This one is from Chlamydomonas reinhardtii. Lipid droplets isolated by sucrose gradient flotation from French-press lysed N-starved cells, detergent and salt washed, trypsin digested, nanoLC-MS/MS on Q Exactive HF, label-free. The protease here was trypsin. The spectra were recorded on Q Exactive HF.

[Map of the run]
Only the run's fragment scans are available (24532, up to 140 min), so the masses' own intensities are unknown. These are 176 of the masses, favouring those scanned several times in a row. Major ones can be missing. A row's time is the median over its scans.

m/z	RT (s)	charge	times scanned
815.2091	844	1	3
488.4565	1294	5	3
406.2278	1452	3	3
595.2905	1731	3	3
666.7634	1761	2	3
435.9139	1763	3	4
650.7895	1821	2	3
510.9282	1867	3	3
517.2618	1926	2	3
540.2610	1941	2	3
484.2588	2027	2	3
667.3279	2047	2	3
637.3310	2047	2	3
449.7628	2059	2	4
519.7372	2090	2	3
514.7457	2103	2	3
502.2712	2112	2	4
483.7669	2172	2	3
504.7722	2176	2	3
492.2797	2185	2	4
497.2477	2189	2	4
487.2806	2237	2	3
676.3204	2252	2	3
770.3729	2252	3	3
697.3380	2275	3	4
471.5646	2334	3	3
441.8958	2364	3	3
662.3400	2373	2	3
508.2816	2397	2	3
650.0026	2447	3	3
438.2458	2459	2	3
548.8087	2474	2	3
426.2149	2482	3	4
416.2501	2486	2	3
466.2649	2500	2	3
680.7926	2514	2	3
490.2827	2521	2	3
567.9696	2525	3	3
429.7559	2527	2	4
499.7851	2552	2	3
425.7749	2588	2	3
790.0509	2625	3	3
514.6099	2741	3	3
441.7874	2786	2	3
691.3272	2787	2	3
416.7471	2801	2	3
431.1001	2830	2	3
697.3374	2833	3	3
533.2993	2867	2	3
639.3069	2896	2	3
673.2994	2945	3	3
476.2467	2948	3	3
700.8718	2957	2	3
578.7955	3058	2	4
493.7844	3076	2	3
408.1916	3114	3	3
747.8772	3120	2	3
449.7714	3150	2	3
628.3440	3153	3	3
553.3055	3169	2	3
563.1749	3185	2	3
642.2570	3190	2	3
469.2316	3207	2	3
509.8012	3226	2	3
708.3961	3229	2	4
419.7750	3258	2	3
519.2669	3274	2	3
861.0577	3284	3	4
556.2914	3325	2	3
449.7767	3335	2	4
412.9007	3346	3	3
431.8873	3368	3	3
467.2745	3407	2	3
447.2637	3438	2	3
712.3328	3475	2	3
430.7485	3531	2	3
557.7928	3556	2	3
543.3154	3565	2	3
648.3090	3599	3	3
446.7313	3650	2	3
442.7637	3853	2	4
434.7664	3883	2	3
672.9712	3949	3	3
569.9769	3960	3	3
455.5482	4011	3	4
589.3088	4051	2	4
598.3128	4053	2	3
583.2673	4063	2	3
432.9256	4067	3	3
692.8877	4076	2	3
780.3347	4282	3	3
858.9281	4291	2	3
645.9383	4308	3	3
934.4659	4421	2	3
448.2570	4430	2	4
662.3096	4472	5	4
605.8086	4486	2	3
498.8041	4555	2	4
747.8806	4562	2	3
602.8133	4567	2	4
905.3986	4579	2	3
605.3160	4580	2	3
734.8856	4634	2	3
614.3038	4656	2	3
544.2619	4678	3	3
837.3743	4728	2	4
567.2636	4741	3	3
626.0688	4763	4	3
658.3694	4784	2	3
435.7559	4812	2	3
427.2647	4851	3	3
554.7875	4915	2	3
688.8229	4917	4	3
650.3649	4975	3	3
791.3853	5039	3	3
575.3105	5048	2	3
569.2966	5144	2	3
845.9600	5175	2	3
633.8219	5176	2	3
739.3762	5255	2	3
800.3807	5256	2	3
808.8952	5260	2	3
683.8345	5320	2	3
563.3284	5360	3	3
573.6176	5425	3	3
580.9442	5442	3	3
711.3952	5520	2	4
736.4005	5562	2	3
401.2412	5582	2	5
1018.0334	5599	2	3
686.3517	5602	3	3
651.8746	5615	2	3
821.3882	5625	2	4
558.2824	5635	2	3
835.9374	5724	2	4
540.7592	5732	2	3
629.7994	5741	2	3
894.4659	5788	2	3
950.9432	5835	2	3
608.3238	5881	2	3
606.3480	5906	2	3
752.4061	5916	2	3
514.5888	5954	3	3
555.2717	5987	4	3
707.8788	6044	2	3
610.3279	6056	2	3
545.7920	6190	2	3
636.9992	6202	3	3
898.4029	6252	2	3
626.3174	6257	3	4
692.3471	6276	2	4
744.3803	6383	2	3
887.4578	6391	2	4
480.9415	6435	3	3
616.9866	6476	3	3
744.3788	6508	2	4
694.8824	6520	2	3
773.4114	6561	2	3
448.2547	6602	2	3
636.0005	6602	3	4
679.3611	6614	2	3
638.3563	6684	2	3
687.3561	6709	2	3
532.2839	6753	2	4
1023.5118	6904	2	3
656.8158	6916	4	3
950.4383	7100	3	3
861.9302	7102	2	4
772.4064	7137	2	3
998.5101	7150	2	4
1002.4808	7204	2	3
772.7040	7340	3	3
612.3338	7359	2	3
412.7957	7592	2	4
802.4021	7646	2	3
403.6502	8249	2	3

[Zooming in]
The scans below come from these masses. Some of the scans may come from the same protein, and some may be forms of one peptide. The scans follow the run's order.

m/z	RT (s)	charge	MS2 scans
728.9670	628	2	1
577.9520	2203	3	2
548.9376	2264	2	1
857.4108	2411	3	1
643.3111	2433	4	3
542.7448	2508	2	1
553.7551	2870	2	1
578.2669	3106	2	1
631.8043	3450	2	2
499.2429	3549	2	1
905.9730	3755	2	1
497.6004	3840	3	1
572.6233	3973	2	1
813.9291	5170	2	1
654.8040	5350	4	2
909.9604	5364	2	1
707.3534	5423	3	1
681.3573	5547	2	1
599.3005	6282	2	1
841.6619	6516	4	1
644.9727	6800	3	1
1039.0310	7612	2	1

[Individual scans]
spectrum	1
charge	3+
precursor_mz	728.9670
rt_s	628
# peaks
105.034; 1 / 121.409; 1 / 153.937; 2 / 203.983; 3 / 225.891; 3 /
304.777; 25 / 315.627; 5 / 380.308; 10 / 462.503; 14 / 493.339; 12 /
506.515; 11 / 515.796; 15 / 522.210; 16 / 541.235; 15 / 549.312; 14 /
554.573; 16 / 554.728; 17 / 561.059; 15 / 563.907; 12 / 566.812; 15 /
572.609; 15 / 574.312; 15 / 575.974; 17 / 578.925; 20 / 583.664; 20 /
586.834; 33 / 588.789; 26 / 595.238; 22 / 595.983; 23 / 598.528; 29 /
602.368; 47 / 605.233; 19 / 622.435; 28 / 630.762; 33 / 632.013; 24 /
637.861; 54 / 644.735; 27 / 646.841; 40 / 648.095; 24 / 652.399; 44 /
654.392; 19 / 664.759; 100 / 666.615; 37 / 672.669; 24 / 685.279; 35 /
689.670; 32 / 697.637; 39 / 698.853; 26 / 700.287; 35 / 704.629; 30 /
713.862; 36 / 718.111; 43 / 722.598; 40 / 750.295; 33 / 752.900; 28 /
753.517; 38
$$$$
Best candidate: unknown

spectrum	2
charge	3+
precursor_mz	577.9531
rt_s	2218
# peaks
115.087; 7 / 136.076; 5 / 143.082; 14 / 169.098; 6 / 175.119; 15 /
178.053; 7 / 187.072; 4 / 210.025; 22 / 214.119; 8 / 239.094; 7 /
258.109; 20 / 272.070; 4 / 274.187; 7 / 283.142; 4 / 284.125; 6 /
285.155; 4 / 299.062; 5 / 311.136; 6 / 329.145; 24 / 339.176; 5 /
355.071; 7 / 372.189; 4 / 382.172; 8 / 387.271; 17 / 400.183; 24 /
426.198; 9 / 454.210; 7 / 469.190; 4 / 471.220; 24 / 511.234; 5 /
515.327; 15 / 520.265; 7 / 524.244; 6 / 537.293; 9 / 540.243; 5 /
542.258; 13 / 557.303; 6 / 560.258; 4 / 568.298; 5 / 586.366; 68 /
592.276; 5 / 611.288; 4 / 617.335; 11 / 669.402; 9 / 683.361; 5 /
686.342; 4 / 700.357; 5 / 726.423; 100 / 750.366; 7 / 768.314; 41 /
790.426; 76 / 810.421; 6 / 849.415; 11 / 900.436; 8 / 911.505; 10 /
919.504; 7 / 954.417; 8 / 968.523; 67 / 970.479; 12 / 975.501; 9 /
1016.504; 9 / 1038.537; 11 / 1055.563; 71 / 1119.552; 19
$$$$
Best candidate: AAADAAAASGGQGM[+15.9949]AQLVR
Chance of being right: 99%
Close rivals: none close
Source protein: Phospholipid/glycerol acyltransferase domain-containing protein (CHLRE_17g707300v5, A0A2K3CPD5)
Peak labels: 115.09 a2, 143.08 b2, 175.12 y1, 214.12 b3, 258.11 internal AAD, 274.19 y2, 285.16 internal AAAA, 311.14 b4-H2O, 329.15 b4, 372.19 a5, 382.17 b5-H2O, 387.27 y3, 400.18 b5, 471.22 b6, 515.33 y4, 524.24 b7-H2O, 542.26 b7, 586.37 y5, 669.40 y6-CH4SO, 726.42 y7-CH4SO, 790.43 y7, 911.51 y9-CH4SO, 968.52 y10-CH4SO, 975.50 y9, 1055.56 y11-CH4SO, 1119.55 y11

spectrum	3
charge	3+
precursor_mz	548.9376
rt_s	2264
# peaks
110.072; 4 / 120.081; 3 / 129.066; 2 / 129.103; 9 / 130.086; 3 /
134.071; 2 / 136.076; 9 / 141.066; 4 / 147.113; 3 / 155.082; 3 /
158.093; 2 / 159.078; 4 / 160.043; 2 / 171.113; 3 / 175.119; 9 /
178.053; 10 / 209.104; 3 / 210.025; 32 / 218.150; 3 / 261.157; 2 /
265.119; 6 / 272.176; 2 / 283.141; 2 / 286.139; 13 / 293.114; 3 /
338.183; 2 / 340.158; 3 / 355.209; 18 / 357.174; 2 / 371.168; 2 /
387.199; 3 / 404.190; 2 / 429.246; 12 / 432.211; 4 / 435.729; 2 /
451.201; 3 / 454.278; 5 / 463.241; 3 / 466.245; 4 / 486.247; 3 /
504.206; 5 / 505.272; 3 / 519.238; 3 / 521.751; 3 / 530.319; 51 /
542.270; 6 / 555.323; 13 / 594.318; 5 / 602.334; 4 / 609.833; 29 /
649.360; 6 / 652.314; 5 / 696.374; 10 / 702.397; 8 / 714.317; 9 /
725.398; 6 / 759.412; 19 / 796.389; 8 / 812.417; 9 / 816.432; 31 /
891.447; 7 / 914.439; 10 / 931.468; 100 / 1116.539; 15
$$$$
Best candidate: ADVAATGQN[+0.9840]GGFTVHAK
Chance of being right: 98%
Close rivals: none close
Source protein: Phospholipid/glycerol acyltransferase domain-containing protein (CHLRE_17g707300v5, A0A2K3CPD5)
Peak labels: 110.07 imm H, 120.08 imm F, 129.10 y1-H2O, 130.09 y1-NH3, 147.11 y1, 159.08 a2, 171.11 internal VA, 209.10 internal HA, 218.15 y2, 286.14 b3, 338.18 y3-NH3, 355.21 y3, 357.17 b4, 454.28 y4, 521.75 y10-NH3++, 555.32 y5, 702.40 y6, 714.32 b15++, 759.41 y7, 816.43 y8, 914.44 y9-NH3, 931.47 y9, 1116.54 y11

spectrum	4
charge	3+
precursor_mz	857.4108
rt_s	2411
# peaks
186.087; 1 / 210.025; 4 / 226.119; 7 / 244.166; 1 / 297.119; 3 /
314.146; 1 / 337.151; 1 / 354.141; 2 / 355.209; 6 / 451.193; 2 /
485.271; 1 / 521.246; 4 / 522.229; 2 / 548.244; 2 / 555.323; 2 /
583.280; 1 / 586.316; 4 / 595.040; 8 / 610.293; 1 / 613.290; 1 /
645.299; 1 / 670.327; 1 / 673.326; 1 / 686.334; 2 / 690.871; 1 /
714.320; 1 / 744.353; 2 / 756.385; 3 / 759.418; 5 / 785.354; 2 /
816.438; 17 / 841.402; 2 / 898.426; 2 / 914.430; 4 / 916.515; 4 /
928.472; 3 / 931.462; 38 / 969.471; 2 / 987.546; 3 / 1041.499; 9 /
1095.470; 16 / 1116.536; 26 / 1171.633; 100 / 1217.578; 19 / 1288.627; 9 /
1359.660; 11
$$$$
Compared with scan 3, the neutral mass is about 925.42 Da heavier. The peaks in common include scan 3's y3, y5, y7, y8, y9 and y11.
Best candidate: QGQGPAGSDKADVAATGQN[+0.9840]GGFTVHAK
Chance of being right: 90%
Close rivals: none close
Source protein: Phospholipid/glycerol acyltransferase domain-containing protein (CHLRE_17g707300v5, A0A2K3CPD5)
Peak labels: 186.09 b2, 226.12 internal GPA, 297.12 b3-NH3, 314.15 b3, 354.14 b4-NH3, 355.21 y3, 451.19 b5-NH3, 521.25 b6-H2O, 522.23 b6-NH3, 548.24 b12-NH3++, 555.32 y5, 759.42 y7, 816.44 y8, 914.43 y9-NH3, 931.46 y9, 1041.50 y10-H2O, 1095.47 b12-NH3, 1116.54 y11, 1217.58 y12, 1288.63 y13, 1359.66 y14

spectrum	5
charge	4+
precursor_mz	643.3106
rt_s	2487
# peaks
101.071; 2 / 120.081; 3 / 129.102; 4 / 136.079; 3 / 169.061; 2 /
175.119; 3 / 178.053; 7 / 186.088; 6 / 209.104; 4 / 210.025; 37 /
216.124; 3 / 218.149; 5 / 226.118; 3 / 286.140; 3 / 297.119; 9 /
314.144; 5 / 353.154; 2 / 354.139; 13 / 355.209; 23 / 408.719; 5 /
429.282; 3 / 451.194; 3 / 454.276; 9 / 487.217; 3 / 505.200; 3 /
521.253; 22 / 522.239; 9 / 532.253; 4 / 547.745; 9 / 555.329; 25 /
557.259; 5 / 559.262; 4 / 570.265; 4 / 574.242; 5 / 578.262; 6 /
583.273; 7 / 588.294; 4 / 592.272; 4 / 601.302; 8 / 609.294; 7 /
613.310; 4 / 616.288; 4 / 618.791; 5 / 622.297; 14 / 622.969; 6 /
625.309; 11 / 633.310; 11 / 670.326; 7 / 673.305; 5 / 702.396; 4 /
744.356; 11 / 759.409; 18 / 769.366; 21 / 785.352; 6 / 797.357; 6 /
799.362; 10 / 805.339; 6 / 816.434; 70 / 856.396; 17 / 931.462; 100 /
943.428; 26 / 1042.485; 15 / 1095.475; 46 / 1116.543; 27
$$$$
Same neutral mass as scan 4, in a different charge state. Recurring here: that scan's b2, b3, y3, y5, y7, y8, y9 and y11.
Best candidate: QGQGPAGSDKADVAATGQN[+0.9840]GGFTVHAK
Chance of being right: 90%
Close rivals: none close
Source protein: Phospholipid/glycerol acyltransferase domain-containing protein (CHLRE_17g707300v5, A0A2K3CPD5)
Peak labels: 101.07 a1, 120.08 imm F, 129.10 y1-H2O, 169.06 b2-NH3, 186.09 b2, 209.10 internal HA, 218.15 y2, 226.12 internal GPA, 286.14 internal ADV, 297.12 b3-NH3, 314.14 b3, 353.15 b4-H2O, 354.14 b4-NH3, 355.21 y3, 408.72 y8++, 451.19 b5-NH3, 454.28 y4, 521.25 b6-H2O, 522.24 b6-NH3, 547.75 b12-H2O++, 555.33 y5, 578.26 b7-H2O, 609.29 y12++, 702.40 y6, 759.41 y7, 816.43 y8, 931.46 y9, 1042.49 y10-NH3, 1095.48 b12-NH3, 1116.54 y11

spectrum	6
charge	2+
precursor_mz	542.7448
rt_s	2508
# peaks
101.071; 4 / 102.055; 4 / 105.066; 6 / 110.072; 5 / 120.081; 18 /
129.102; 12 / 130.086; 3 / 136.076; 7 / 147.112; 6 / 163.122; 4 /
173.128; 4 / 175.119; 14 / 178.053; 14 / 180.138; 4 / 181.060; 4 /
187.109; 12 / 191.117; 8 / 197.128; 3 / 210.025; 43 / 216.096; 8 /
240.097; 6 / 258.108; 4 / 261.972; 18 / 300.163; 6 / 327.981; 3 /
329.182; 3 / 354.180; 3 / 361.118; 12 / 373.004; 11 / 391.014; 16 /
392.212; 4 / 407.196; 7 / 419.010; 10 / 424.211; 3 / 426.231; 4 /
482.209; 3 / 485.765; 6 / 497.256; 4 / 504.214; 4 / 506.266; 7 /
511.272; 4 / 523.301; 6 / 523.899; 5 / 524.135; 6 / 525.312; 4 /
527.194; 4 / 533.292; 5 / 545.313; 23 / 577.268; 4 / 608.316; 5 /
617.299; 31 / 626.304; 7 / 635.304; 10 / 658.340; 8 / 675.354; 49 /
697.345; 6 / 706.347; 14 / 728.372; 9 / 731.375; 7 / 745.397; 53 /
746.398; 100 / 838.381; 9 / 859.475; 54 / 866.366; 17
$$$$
Best candidate: FAC[+57.0215]AEVMEK
Chance of being right: 99%
Close rivals: none close
Source protein: Glutamine synthetase cytosolic isozyme (GLN1, Q42688)
Peak labels: 102.06 imm E, 120.08 imm F, 129.10 y1-H2O, 130.09 y1-NH3, 147.11 y1, 191.12 a2, 407.20 y3, 506.27 y4, 617.30 y5-H2O, 635.30 y5, 706.35 y6, 866.37 y7

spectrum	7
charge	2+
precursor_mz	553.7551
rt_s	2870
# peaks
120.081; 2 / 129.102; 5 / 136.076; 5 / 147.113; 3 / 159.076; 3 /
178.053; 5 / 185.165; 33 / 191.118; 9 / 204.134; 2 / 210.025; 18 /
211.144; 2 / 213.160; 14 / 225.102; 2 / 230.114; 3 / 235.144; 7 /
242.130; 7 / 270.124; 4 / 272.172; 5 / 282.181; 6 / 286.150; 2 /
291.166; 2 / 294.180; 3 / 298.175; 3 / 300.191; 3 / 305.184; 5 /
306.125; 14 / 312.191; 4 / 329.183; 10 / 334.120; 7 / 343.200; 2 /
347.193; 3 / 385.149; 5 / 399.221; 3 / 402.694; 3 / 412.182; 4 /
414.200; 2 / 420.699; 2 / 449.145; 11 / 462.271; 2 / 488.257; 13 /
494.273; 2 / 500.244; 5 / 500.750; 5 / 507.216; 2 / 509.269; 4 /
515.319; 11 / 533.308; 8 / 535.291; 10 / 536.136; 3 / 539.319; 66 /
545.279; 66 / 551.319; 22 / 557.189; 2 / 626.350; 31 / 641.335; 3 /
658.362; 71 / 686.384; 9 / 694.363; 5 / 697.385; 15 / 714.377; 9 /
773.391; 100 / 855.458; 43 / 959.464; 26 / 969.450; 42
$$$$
Best candidate: M[+15.9949]WDLGGQQR
Chance of being right: 99%
Close rivals: none close
Source protein: Uncharacterized protein (CHLRE_17g708250v5, A8IR89)
Peak labels: 270.12 b2-CH4SO, 286.15 y2-NH3, 306.13 a2, 334.12 b2, 385.15 b3-CH4SO, 449.15 b3, 488.26 y4, 545.28 y5, 641.34 y6-NH3, 658.36 y6, 773.39 y7, 959.46 y8

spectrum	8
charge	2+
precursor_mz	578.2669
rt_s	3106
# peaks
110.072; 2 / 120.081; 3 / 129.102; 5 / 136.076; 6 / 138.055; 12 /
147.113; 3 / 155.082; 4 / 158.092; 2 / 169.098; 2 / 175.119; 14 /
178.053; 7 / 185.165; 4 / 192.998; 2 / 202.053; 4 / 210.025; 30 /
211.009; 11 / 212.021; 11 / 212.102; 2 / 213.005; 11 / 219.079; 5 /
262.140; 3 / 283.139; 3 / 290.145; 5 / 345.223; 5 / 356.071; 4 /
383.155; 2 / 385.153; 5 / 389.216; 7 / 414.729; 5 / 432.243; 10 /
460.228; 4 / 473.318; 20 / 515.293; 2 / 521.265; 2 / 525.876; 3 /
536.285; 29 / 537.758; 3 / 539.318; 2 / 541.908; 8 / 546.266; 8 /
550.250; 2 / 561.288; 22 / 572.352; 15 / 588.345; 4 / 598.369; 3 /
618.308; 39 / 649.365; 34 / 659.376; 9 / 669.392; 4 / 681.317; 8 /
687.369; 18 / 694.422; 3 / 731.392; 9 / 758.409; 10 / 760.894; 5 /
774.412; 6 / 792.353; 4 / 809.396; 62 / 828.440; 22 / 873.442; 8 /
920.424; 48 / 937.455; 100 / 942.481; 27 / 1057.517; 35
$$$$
Best candidate: AM[+15.9949]QC[+57.0215]LFVDR
Chance of being right: 99%
Close rivals: none close
Source protein: Phospholipid/glycerol acyltransferase domain-containing protein (CHLRE_17g707300v5, A0A2K3CPD5)
Peak labels: 120.08 imm F, 155.08 b2-CH4SO, 158.09 y1-NH3, 175.12 y1, 219.08 b2, 283.14 b3-CH4SO, 290.15 y2, 389.22 y3, 460.23 y7-H2O++, 536.29 y4, 546.27 precursor-CH4SO++, 649.37 y5, 809.40 y6, 920.42 y7-NH3, 937.46 y7
Likely co-fragmented peptide: LVVREPYTDADLRGK (3+), giving 147.11 y1, 473.32 y4, 588.35 y5, 694.42 b6, 774.41 y7

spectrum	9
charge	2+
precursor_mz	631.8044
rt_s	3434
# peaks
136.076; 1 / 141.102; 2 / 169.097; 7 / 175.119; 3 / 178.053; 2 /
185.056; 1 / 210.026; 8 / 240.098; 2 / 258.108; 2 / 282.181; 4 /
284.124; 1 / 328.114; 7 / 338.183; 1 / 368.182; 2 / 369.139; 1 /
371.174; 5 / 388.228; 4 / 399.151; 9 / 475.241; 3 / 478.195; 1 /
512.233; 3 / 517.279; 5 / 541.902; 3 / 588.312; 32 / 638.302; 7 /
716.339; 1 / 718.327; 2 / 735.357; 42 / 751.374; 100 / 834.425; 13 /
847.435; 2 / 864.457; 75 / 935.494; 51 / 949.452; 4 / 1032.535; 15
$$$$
Best candidate: DDPALYAENVR
Chance of being right: 99%
Close rivals: none close
Source protein: Phospholipid/glycerol acyltransferase domain-containing protein (CHLRE_17g707300v5, A0A2K3CPD5)
Peak labels: 136.08 imm Y, 141.10 internal PA-CO, 169.10 internal PA, 175.12 y1, 282.18 internal PAL, 284.12 internal DPA, 328.11 b3, 388.23 y3, 399.15 b4, 478.20 internal YAEN, 512.23 b5, 517.28 y4, 588.31 y5, 751.37 y6, 847.44 y7-NH3, 864.46 y7, 935.49 y8
Likely co-fragmented peptide: ATQEQMDAADVPYHYR (3+), giving 338.18 y2, 475.24 y3, 638.30 y4, 735.36 y5, 834.43 y6, 949.45 y7

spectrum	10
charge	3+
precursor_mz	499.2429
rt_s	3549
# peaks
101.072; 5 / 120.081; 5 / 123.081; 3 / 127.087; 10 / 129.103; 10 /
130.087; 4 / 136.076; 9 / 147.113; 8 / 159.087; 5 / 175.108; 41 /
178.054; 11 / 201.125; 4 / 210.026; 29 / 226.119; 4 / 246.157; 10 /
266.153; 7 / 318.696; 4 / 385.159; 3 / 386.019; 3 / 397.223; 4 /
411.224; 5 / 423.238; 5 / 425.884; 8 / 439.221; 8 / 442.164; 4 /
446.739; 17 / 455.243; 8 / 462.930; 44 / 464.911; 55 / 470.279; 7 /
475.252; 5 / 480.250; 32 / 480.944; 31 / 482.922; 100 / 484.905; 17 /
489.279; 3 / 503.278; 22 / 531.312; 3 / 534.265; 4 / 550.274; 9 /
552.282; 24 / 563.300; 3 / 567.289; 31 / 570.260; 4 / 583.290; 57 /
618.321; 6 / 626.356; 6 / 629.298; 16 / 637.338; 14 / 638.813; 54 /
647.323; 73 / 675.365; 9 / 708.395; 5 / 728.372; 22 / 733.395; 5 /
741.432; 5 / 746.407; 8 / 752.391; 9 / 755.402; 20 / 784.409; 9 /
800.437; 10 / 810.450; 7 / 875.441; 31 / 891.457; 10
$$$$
Best candidate: AMQC[+57.0215]LFVDREAR
Chance of being right: 99%
Close rivals: none close
Source protein: Phospholipid/glycerol acyltransferase domain-containing protein (CHLRE_17g707300v5, A0A2K3CPD5)
Peak labels: 101.07 imm Q, 120.08 imm F, 246.16 y2, 266.15 y4++, 446.74 y7++, 475.25 internal LFVD, 503.28 y8++, 583.29 y9++, 629.30 y5-NH3, 638.81 y10-NH3++, 647.32 y10++, 728.37 y6-NH3, 875.44 y7-NH3

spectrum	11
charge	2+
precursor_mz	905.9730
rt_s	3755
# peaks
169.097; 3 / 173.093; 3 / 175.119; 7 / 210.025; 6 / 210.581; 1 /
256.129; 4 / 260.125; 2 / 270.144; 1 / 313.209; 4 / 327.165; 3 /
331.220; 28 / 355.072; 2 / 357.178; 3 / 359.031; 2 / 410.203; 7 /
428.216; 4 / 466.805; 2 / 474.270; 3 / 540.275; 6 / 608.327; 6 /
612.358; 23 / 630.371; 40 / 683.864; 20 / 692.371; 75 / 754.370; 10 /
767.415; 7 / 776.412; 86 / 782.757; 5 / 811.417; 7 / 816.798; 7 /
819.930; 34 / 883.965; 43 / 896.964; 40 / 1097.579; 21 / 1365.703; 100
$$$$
Best candidate: TASPAPATGAAAVDALDRR
Chance of being right: 99%
Close rivals: none close
Source protein: DUF1214 domain-containing protein (CHLRE_01g018450v5, A0A2K3E602)
Peak labels: 169.10 internal PA, 173.09 b2, 175.12 y1, 256.13 internal ASP, 260.13 b3, 270.14 internal PAT, 313.21 y2-H2O, 327.17 internal ASPA, 331.22 y2, 357.18 b4, 410.20 b5-H2O, 428.22 b5, 608.33 y12++, 612.36 y5-H2O, 630.37 y5, 683.86 y14-NH3++, 692.37 y14++, 754.37 b9, 767.42 y16-H2O++, 776.41 y16++, 811.42 y17-NH3++, 819.93 y17++, 896.96 precursor-H2O++, 1097.58 y11-NH3, 1365.70 b16

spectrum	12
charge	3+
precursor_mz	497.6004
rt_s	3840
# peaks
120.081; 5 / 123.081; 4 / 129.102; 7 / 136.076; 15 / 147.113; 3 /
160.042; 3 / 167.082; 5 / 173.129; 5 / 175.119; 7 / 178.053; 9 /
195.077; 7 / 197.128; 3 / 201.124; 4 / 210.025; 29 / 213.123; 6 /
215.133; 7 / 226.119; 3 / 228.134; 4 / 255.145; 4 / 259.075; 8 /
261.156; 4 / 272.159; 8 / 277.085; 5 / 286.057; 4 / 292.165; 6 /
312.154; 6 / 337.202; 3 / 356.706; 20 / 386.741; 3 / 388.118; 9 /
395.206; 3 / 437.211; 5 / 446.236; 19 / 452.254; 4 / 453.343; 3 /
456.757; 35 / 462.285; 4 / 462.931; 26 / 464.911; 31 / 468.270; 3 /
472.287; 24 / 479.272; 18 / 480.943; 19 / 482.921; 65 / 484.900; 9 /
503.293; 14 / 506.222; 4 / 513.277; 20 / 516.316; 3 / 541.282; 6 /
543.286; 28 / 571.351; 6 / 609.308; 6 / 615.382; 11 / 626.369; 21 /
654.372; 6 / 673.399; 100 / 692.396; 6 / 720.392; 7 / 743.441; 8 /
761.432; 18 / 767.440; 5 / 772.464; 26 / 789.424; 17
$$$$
Best candidate: EM[+15.9949]ELSLVGLNKGGK
Chance of being right: 90%
Close rivals: none close
Source protein: Uncharacterized protein (CHLRE_17g708250v5, A8IR89)
Peak labels: 129.10 y1-H2O, 147.11 y1, 259.08 b2-H2O, 261.16 y3, 277.09 b2, 337.20 y7++, 386.74 y8++, 388.12 b3-H2O, 503.29 y5, 673.40 y7, 772.46 y8

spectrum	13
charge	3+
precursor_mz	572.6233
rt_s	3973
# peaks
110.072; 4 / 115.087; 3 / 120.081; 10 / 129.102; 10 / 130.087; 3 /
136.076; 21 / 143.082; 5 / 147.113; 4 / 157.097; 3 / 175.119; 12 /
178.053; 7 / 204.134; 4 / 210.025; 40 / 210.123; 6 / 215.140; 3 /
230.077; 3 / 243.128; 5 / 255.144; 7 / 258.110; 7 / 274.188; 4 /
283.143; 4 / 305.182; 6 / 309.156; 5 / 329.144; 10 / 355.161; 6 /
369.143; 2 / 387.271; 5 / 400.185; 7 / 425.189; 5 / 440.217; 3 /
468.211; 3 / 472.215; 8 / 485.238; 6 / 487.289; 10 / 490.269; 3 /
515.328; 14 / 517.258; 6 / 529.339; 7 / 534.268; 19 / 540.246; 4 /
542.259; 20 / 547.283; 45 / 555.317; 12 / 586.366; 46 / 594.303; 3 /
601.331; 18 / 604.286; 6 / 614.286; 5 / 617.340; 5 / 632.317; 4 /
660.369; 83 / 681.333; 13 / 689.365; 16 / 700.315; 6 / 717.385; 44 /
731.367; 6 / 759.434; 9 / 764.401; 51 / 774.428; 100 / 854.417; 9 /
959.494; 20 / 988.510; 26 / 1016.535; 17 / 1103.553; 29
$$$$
Compared with scan 2, this peptide measures about 15.99 Da lighter. Recurring here: scan 2's b4, b5, b7, y1, y2, y3, y4 and y5. Shifted by that mass: that scan's y7 to 774.43, y9 to 959.49, y11 to 1103.55.
Best candidate: AAADAAAASGGQGMAQLVR
Chance of being right: 99%
Close rivals: none close
Source protein: Phospholipid/glycerol acyltransferase domain-containing protein (CHLRE_17g707300v5, A0A2K3CPD5)
Peak labels: 115.09 a2, 143.08 b2, 175.12 y1, 258.11 internal AAD, 274.19 y2, 329.14 b4, 387.27 y3, 400.19 b5, 515.33 y4, 542.26 b7, 586.37 y5, 700.32 b9, 774.43 y7, 959.49 y9, 1016.54 y10, 1103.55 y11

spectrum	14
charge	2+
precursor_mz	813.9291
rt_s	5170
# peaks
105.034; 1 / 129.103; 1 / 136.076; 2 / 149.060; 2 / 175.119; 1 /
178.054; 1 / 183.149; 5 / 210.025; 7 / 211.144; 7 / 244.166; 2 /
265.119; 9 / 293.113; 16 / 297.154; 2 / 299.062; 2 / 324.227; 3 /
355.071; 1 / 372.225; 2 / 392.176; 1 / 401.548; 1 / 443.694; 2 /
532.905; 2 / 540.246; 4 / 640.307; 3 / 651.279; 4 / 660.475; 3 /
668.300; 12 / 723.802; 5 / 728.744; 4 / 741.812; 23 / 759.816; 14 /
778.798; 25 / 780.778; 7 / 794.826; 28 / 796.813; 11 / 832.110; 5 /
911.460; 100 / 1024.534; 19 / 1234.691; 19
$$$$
Best candidate: YEVPILPAQQDGAPK picked at isotope +1
Chance of being right: 90%
Close rivals: none close
Source protein: Protein kinase domain-containing protein (CHLRE_10g436100v5, A0A2K3DA80)
Peak labels: 129.10 y1-H2O, 136.08 imm Y, 183.15 internal PI-CO, 211.14 internal PI, 244.17 y2, 265.12 a2, 293.11 b2, 297.15 internal PAQ, 324.23 internal PIL, 372.23 y4, 911.46 y9, 1024.53 y10, 1234.69 y12

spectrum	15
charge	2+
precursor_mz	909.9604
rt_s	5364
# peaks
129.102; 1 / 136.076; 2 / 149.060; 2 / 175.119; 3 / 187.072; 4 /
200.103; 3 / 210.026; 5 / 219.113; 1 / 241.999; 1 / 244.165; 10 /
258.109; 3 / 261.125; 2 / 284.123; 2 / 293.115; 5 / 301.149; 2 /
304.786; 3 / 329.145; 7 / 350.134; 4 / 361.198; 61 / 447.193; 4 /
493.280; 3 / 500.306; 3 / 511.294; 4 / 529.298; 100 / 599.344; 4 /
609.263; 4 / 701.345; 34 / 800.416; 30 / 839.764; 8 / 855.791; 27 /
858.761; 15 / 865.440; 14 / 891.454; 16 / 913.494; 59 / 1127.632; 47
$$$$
Best candidate: AAGEYEATLLVGDPSTPK
Chance of being right: 90%
Close rivals: none close
Source protein: Ribophorin II (CHLRE_08g368450v5, A0A2K3DH22)
Peak labels: 129.10 y1-H2O, 136.08 imm Y, 187.07 internal GE, 200.10 b3, 244.17 y2, 258.11 internal AGE, 293.12 internal EY, 301.15 a4, 329.15 b4, 350.13 internal GEY, 529.30 y5, 701.35 y7, 800.42 y8, 865.44 y17-H2O++, 913.49 y9, 1127.63 y11

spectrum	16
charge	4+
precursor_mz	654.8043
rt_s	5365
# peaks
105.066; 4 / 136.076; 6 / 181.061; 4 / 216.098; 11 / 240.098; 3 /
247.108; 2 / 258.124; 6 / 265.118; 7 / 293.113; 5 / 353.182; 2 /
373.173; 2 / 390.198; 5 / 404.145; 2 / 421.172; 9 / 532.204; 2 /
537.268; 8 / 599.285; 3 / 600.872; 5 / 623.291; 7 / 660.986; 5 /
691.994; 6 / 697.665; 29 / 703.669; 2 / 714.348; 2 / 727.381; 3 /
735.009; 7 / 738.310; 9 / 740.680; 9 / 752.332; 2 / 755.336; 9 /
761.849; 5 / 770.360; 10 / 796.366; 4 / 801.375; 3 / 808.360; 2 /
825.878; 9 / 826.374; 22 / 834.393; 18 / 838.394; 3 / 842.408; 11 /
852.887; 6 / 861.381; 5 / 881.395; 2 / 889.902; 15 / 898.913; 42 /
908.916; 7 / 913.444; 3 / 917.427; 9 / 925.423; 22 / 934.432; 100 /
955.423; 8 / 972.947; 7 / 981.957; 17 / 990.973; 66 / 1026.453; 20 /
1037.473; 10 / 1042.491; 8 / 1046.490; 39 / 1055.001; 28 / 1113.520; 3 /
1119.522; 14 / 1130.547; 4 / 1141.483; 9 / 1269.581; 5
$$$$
Best candidate: YTAIASSGSSGGVEDMHQNQQHRR
Chance of being right: 30%
Close rivals: none close
Source protein: Uncharacterized protein (CHLRE_03g146727v5, A0A2K3DVJ5), if the peptide is right
Peak labels: 136.08 imm Y, 247.11 b2-H2O, 265.12 b2, 838.39 b9, 881.40 y15-NH3++, 889.90 b18++, 925.42 b10

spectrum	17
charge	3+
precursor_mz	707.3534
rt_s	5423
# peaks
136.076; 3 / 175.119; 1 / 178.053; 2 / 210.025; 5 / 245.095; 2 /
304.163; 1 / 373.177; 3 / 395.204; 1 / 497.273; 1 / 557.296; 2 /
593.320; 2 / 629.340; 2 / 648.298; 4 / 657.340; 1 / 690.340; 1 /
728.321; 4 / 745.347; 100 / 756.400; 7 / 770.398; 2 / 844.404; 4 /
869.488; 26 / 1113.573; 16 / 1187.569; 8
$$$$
Best candidate: YGVTVHVLPM[+15.9949]YVPSQEER
Chance of being right: 99%
Close rivals: none close
Source protein: Phospholipid/glycerol acyltransferase domain-containing protein (CHLRE_17g707300v5, A0A2K3CPD5)
Peak labels: 136.08 imm Y, 175.12 y1, 245.10 internal PM[+15.9949], 304.16 y2, 373.18 y6++, 557.30 b10++, 629.34 a6, 648.30 y5, 657.34 b6, 728.32 y6-NH3, 745.35 y6, 756.40 b7, 844.40 y7, 869.49 b8, 1113.57 b10, 1187.57 y10-CH4SO

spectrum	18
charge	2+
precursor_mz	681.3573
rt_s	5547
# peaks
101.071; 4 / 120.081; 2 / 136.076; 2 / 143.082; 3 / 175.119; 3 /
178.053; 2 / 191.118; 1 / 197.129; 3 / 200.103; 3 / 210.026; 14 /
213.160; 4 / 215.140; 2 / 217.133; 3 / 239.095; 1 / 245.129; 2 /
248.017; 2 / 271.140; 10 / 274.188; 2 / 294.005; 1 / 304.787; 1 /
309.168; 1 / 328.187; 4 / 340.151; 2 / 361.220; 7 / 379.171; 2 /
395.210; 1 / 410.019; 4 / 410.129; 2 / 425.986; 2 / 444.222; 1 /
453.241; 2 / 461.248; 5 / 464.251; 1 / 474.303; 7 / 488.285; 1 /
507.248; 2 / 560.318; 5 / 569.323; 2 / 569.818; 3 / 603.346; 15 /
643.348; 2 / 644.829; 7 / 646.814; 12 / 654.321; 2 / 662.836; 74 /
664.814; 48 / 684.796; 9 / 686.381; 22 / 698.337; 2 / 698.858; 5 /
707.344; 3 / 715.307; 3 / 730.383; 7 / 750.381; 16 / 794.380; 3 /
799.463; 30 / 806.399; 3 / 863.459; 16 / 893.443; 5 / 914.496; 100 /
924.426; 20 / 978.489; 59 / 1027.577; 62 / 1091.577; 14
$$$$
Best candidate: AAQIDLM[+15.9949]ELSVR
Chance of being right: 99%
Close rivals: none close
Source protein: ATP-grasp domain-containing protein (CHLRE_13g582800v5, A0A2K3D0I5)
Peak labels: 101.07 imm Q, 143.08 b2, 175.12 y1, 271.14 b3, 274.19 y2, 361.22 y3, 474.30 y4, 603.35 y5, 686.38 y6-CH4SO, 750.38 y6, 799.46 y7-CH4SO, 863.46 y7, 914.50 y8-CH4SO, 978.49 y8, 1027.58 y9-CH4SO, 1091.58 y9

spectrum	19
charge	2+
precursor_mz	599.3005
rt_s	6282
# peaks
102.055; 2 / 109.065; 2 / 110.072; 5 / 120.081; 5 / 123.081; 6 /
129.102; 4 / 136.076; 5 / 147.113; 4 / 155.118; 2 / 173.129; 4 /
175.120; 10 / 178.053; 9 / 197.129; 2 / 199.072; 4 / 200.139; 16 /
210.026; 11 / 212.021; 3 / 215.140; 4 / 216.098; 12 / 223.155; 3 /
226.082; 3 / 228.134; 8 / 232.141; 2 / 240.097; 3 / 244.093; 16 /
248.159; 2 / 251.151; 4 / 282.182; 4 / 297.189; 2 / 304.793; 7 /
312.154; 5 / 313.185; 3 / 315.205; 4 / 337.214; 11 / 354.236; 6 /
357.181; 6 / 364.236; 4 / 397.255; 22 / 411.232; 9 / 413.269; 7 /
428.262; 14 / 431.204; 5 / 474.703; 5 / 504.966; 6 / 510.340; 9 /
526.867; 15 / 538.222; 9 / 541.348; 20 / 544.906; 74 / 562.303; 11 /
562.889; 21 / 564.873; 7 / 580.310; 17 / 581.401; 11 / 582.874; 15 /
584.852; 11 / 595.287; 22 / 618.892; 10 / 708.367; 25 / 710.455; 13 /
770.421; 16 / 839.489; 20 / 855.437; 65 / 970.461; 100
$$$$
Best candidate: NLDFLEQYR
Chance of being right: 98%
Close rivals: none close
Source protein: ATP-grasp domain-containing protein (CHLRE_13g582800v5, A0A2K3D0I5)
Peak labels: 102.06 imm E, 120.08 imm F, 136.08 imm Y, 175.12 y1, 200.14 a2, 228.13 b2, 595.29 y4, 708.37 y5, 855.44 y6, 970.46 y7

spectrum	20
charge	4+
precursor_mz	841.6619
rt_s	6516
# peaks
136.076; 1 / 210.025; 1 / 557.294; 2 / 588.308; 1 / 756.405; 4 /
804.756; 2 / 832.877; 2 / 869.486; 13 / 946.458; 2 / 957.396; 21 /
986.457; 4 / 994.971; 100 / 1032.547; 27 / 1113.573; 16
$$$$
Against scan 17, the neutral mass is about 1243.58 Da heavier. Shared peaks include scan 17's b7, b8, b10 and b10++. Shifted by that mass, divided by the ion's charge: scan 17's y6++ to 994.97 (y17++ here).
Best candidate: YGVTVHVLPM[+15.9949]YVPSQEERDDPALYAENVR
Chance of being right: 90%
Close rivals: none close
Source protein: Phospholipid/glycerol acyltransferase domain-containing protein (CHLRE_17g707300v5, A0A2K3CPD5)
Peak labels: 136.08 imm Y, 557.29 b10++, 588.31 y5, 756.41 b7, 869.49 b8, 946.46 y16++, 986.46 y17-NH3++, 994.97 y17++, 1032.55 y9, 1113.57 b10

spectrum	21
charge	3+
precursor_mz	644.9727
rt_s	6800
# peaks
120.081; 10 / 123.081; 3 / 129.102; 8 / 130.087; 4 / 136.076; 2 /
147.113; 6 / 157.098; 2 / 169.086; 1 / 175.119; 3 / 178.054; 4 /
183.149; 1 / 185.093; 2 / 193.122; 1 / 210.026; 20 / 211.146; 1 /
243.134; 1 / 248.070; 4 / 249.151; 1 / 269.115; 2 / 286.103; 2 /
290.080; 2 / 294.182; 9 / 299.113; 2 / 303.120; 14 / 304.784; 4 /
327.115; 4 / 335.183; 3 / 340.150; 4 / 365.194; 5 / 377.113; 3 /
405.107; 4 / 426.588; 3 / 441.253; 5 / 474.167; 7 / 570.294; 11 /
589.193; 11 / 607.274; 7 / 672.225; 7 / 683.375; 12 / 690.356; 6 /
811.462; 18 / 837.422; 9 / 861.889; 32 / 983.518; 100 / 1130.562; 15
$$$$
Best candidate: IPSC[+57.0215]EDTFGDKLEFFK
Chance of being right: 99%
Close rivals: none close
Source protein: Phospholipid/glycerol acyltransferase domain-containing protein (CHLRE_17g707300v5, A0A2K3CPD5)
Peak labels: 120.08 imm F, 129.10 y1-H2O, 130.09 y1-NH3, 147.11 y1, 157.10 internal PS-CO, 183.15 a2, 185.09 internal PS, 211.15 b2, 243.13 internal LE, 248.07 internal SC[+57.0215], 290.08 internal C[+57.0215]E, 294.18 y2, 377.11 internal SC[+57.0215]E, 405.11 internal C[+57.0215]ED, 441.25 y3, 474.17 internal PSC[+57.0215]E, 570.29 y4, 589.19 internal PSC[+57.0215]ED, 683.38 y5, 811.46 y6, 861.89 y14++, 983.52 y8

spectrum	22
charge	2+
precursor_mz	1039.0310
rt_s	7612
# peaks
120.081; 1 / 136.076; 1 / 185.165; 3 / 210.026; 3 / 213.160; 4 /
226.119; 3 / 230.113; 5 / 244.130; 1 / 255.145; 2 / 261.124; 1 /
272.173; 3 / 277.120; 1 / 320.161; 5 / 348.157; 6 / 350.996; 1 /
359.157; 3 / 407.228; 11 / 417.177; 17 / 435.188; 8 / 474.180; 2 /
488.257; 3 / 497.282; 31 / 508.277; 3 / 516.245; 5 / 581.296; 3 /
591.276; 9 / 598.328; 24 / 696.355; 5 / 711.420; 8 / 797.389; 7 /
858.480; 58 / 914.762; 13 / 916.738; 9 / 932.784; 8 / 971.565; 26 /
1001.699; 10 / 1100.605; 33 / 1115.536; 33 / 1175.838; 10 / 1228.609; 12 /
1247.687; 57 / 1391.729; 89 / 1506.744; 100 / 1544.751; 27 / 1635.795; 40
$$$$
Best candidate: LVTQEDGSFEIFLTPQPR
Chance of being right: 99%
Close rivals: none close
Source protein: DUF1214 domain-containing protein (CHLRE_01g018450v5, A0A2K3E602)
Peak labels: 120.08 imm F, 185.17 a2, 213.16 b2, 226.12 internal PQ, 230.11 internal TQ, 255.15 y2-NH3, 272.17 y2, 277.12 internal FE, 359.16 internal TQE, 474.18 internal TQED, 497.28 y4, 581.30 y5-NH3, 598.33 y5, 711.42 y6, 858.48 y7, 971.57 y8, 1100.61 y9, 1247.69 y10, 1391.73 y12, 1506.74 y13, 1635.80 y14

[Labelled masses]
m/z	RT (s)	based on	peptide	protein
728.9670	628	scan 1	unassigned	-
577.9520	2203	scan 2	AAADAAAASGGQGM[+15.9949]AQLVR	Phospholipid/glycerol acyltransferase domain-containing protein (A0A2K3CPD5)
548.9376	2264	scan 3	ADVAATGQN[+0.9840]GGFTVHAK	Phospholipid/glycerol acyltransferase domain-containing protein (A0A2K3CPD5)
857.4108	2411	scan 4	QGQGPAGSDKADVAATGQN[+0.9840]GGFTVHAK	Phospholipid/glycerol acyltransferase domain-containing protein (A0A2K3CPD5)
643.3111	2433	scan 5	QGQGPAGSDKADVAATGQN[+0.9840]GGFTVHAK	Phospholipid/glycerol acyltransferase domain-containing protein (A0A2K3CPD5)
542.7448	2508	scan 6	FAC[+57.0215]AEVMEK	GLN1
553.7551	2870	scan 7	M[+15.9949]WDLGGQQR	Uncharacterized protein (A8IR89)
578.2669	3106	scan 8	AM[+15.9949]QC[+57.0215]LFVDR	Phospholipid/glycerol acyltransferase domain-containing protein (A0A2K3CPD5)
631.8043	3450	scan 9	DDPALYAENVR	Phospholipid/glycerol acyltransferase domain-containing protein (A0A2K3CPD5)
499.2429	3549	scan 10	AMQC[+57.0215]LFVDREAR	Phospholipid/glycerol acyltransferase domain-containing protein (A0A2K3CPD5)
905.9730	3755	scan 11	TASPAPATGAAAVDALDRR	DUF1214 domain-containing protein (A0A2K3E602)
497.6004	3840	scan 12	EM[+15.9949]ELSLVGLNKGGK	Uncharacterized protein (A8IR89)
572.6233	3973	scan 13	AAADAAAASGGQGMAQLVR	Phospholipid/glycerol acyltransferase domain-containing protein (A0A2K3CPD5)
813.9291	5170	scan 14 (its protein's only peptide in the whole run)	YEVPILPAQQDGAPK picked at isotope +1	Protein kinase domain-containing protein (A0A2K3DA80) (rests on one peptide)
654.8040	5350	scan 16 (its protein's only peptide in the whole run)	YTAIASSGSSGGVEDMHQNQQHRR (only a guess)	Uncharacterized protein (A0A2K3DVJ5), if the peptide is right (rests on one peptide)
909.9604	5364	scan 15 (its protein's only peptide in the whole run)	AAGEYEATLLVGDPSTPK	Ribophorin II (A0A2K3DH22) (rests on one peptide)
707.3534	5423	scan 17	YGVTVHVLPM[+15.9949]YVPSQEER	Phospholipid/glycerol acyltransferase domain-containing protein (A0A2K3CPD5)
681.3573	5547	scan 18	AAQIDLM[+15.9949]ELSVR	ATP-grasp domain-containing protein (A0A2K3D0I5)
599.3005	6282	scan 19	NLDFLEQYR	ATP-grasp domain-containing protein (A0A2K3D0I5)
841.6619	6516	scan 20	YGVTVHVLPM[+15.9949]YVPSQEERDDPALYAENVR	Phospholipid/glycerol acyltransferase domain-containing protein (A0A2K3CPD5)
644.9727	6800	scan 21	IPSC[+57.0215]EDTFGDKLEFFK	Phospholipid/glycerol acyltransferase domain-containing protein (A0A2K3CPD5)
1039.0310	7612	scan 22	LVTQEDGSFEIFLTPQPR	DUF1214 domain-containing protein (A0A2K3E602)

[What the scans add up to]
- Scans 2, 3, 4, 5, 8, 9, 10, 13, 17, 20 and 21: 9 peptides of Phospholipid/glycerol acyltransferase domain-containing protein (CHLRE_17g707300v5, A0A2K3CPD5). These scans cover residues 170-181, 192-210, 289-317, 326-341 and 358-384 of its 386 residues.
- Scans 7 and 12: 2 peptides of Uncharacterized protein (CHLRE_17g708250v5, A8IR89). These scans cover residues 26-39 and 75-83 of its 189 residues.
- Scans 11 and 22: 2 peptides of DUF1214 domain-containing protein (CHLRE_01g018450v5, A0A2K3E602). These scans cover residues 46-64 and 158-175 of its 443 residues.
- Scans 18 and 19: 2 peptides of ATP-grasp domain-containing protein (CHLRE_13g582800v5, A0A2K3D0I5). These scans cover residues 455-466 and 555-563 of its 625 residues.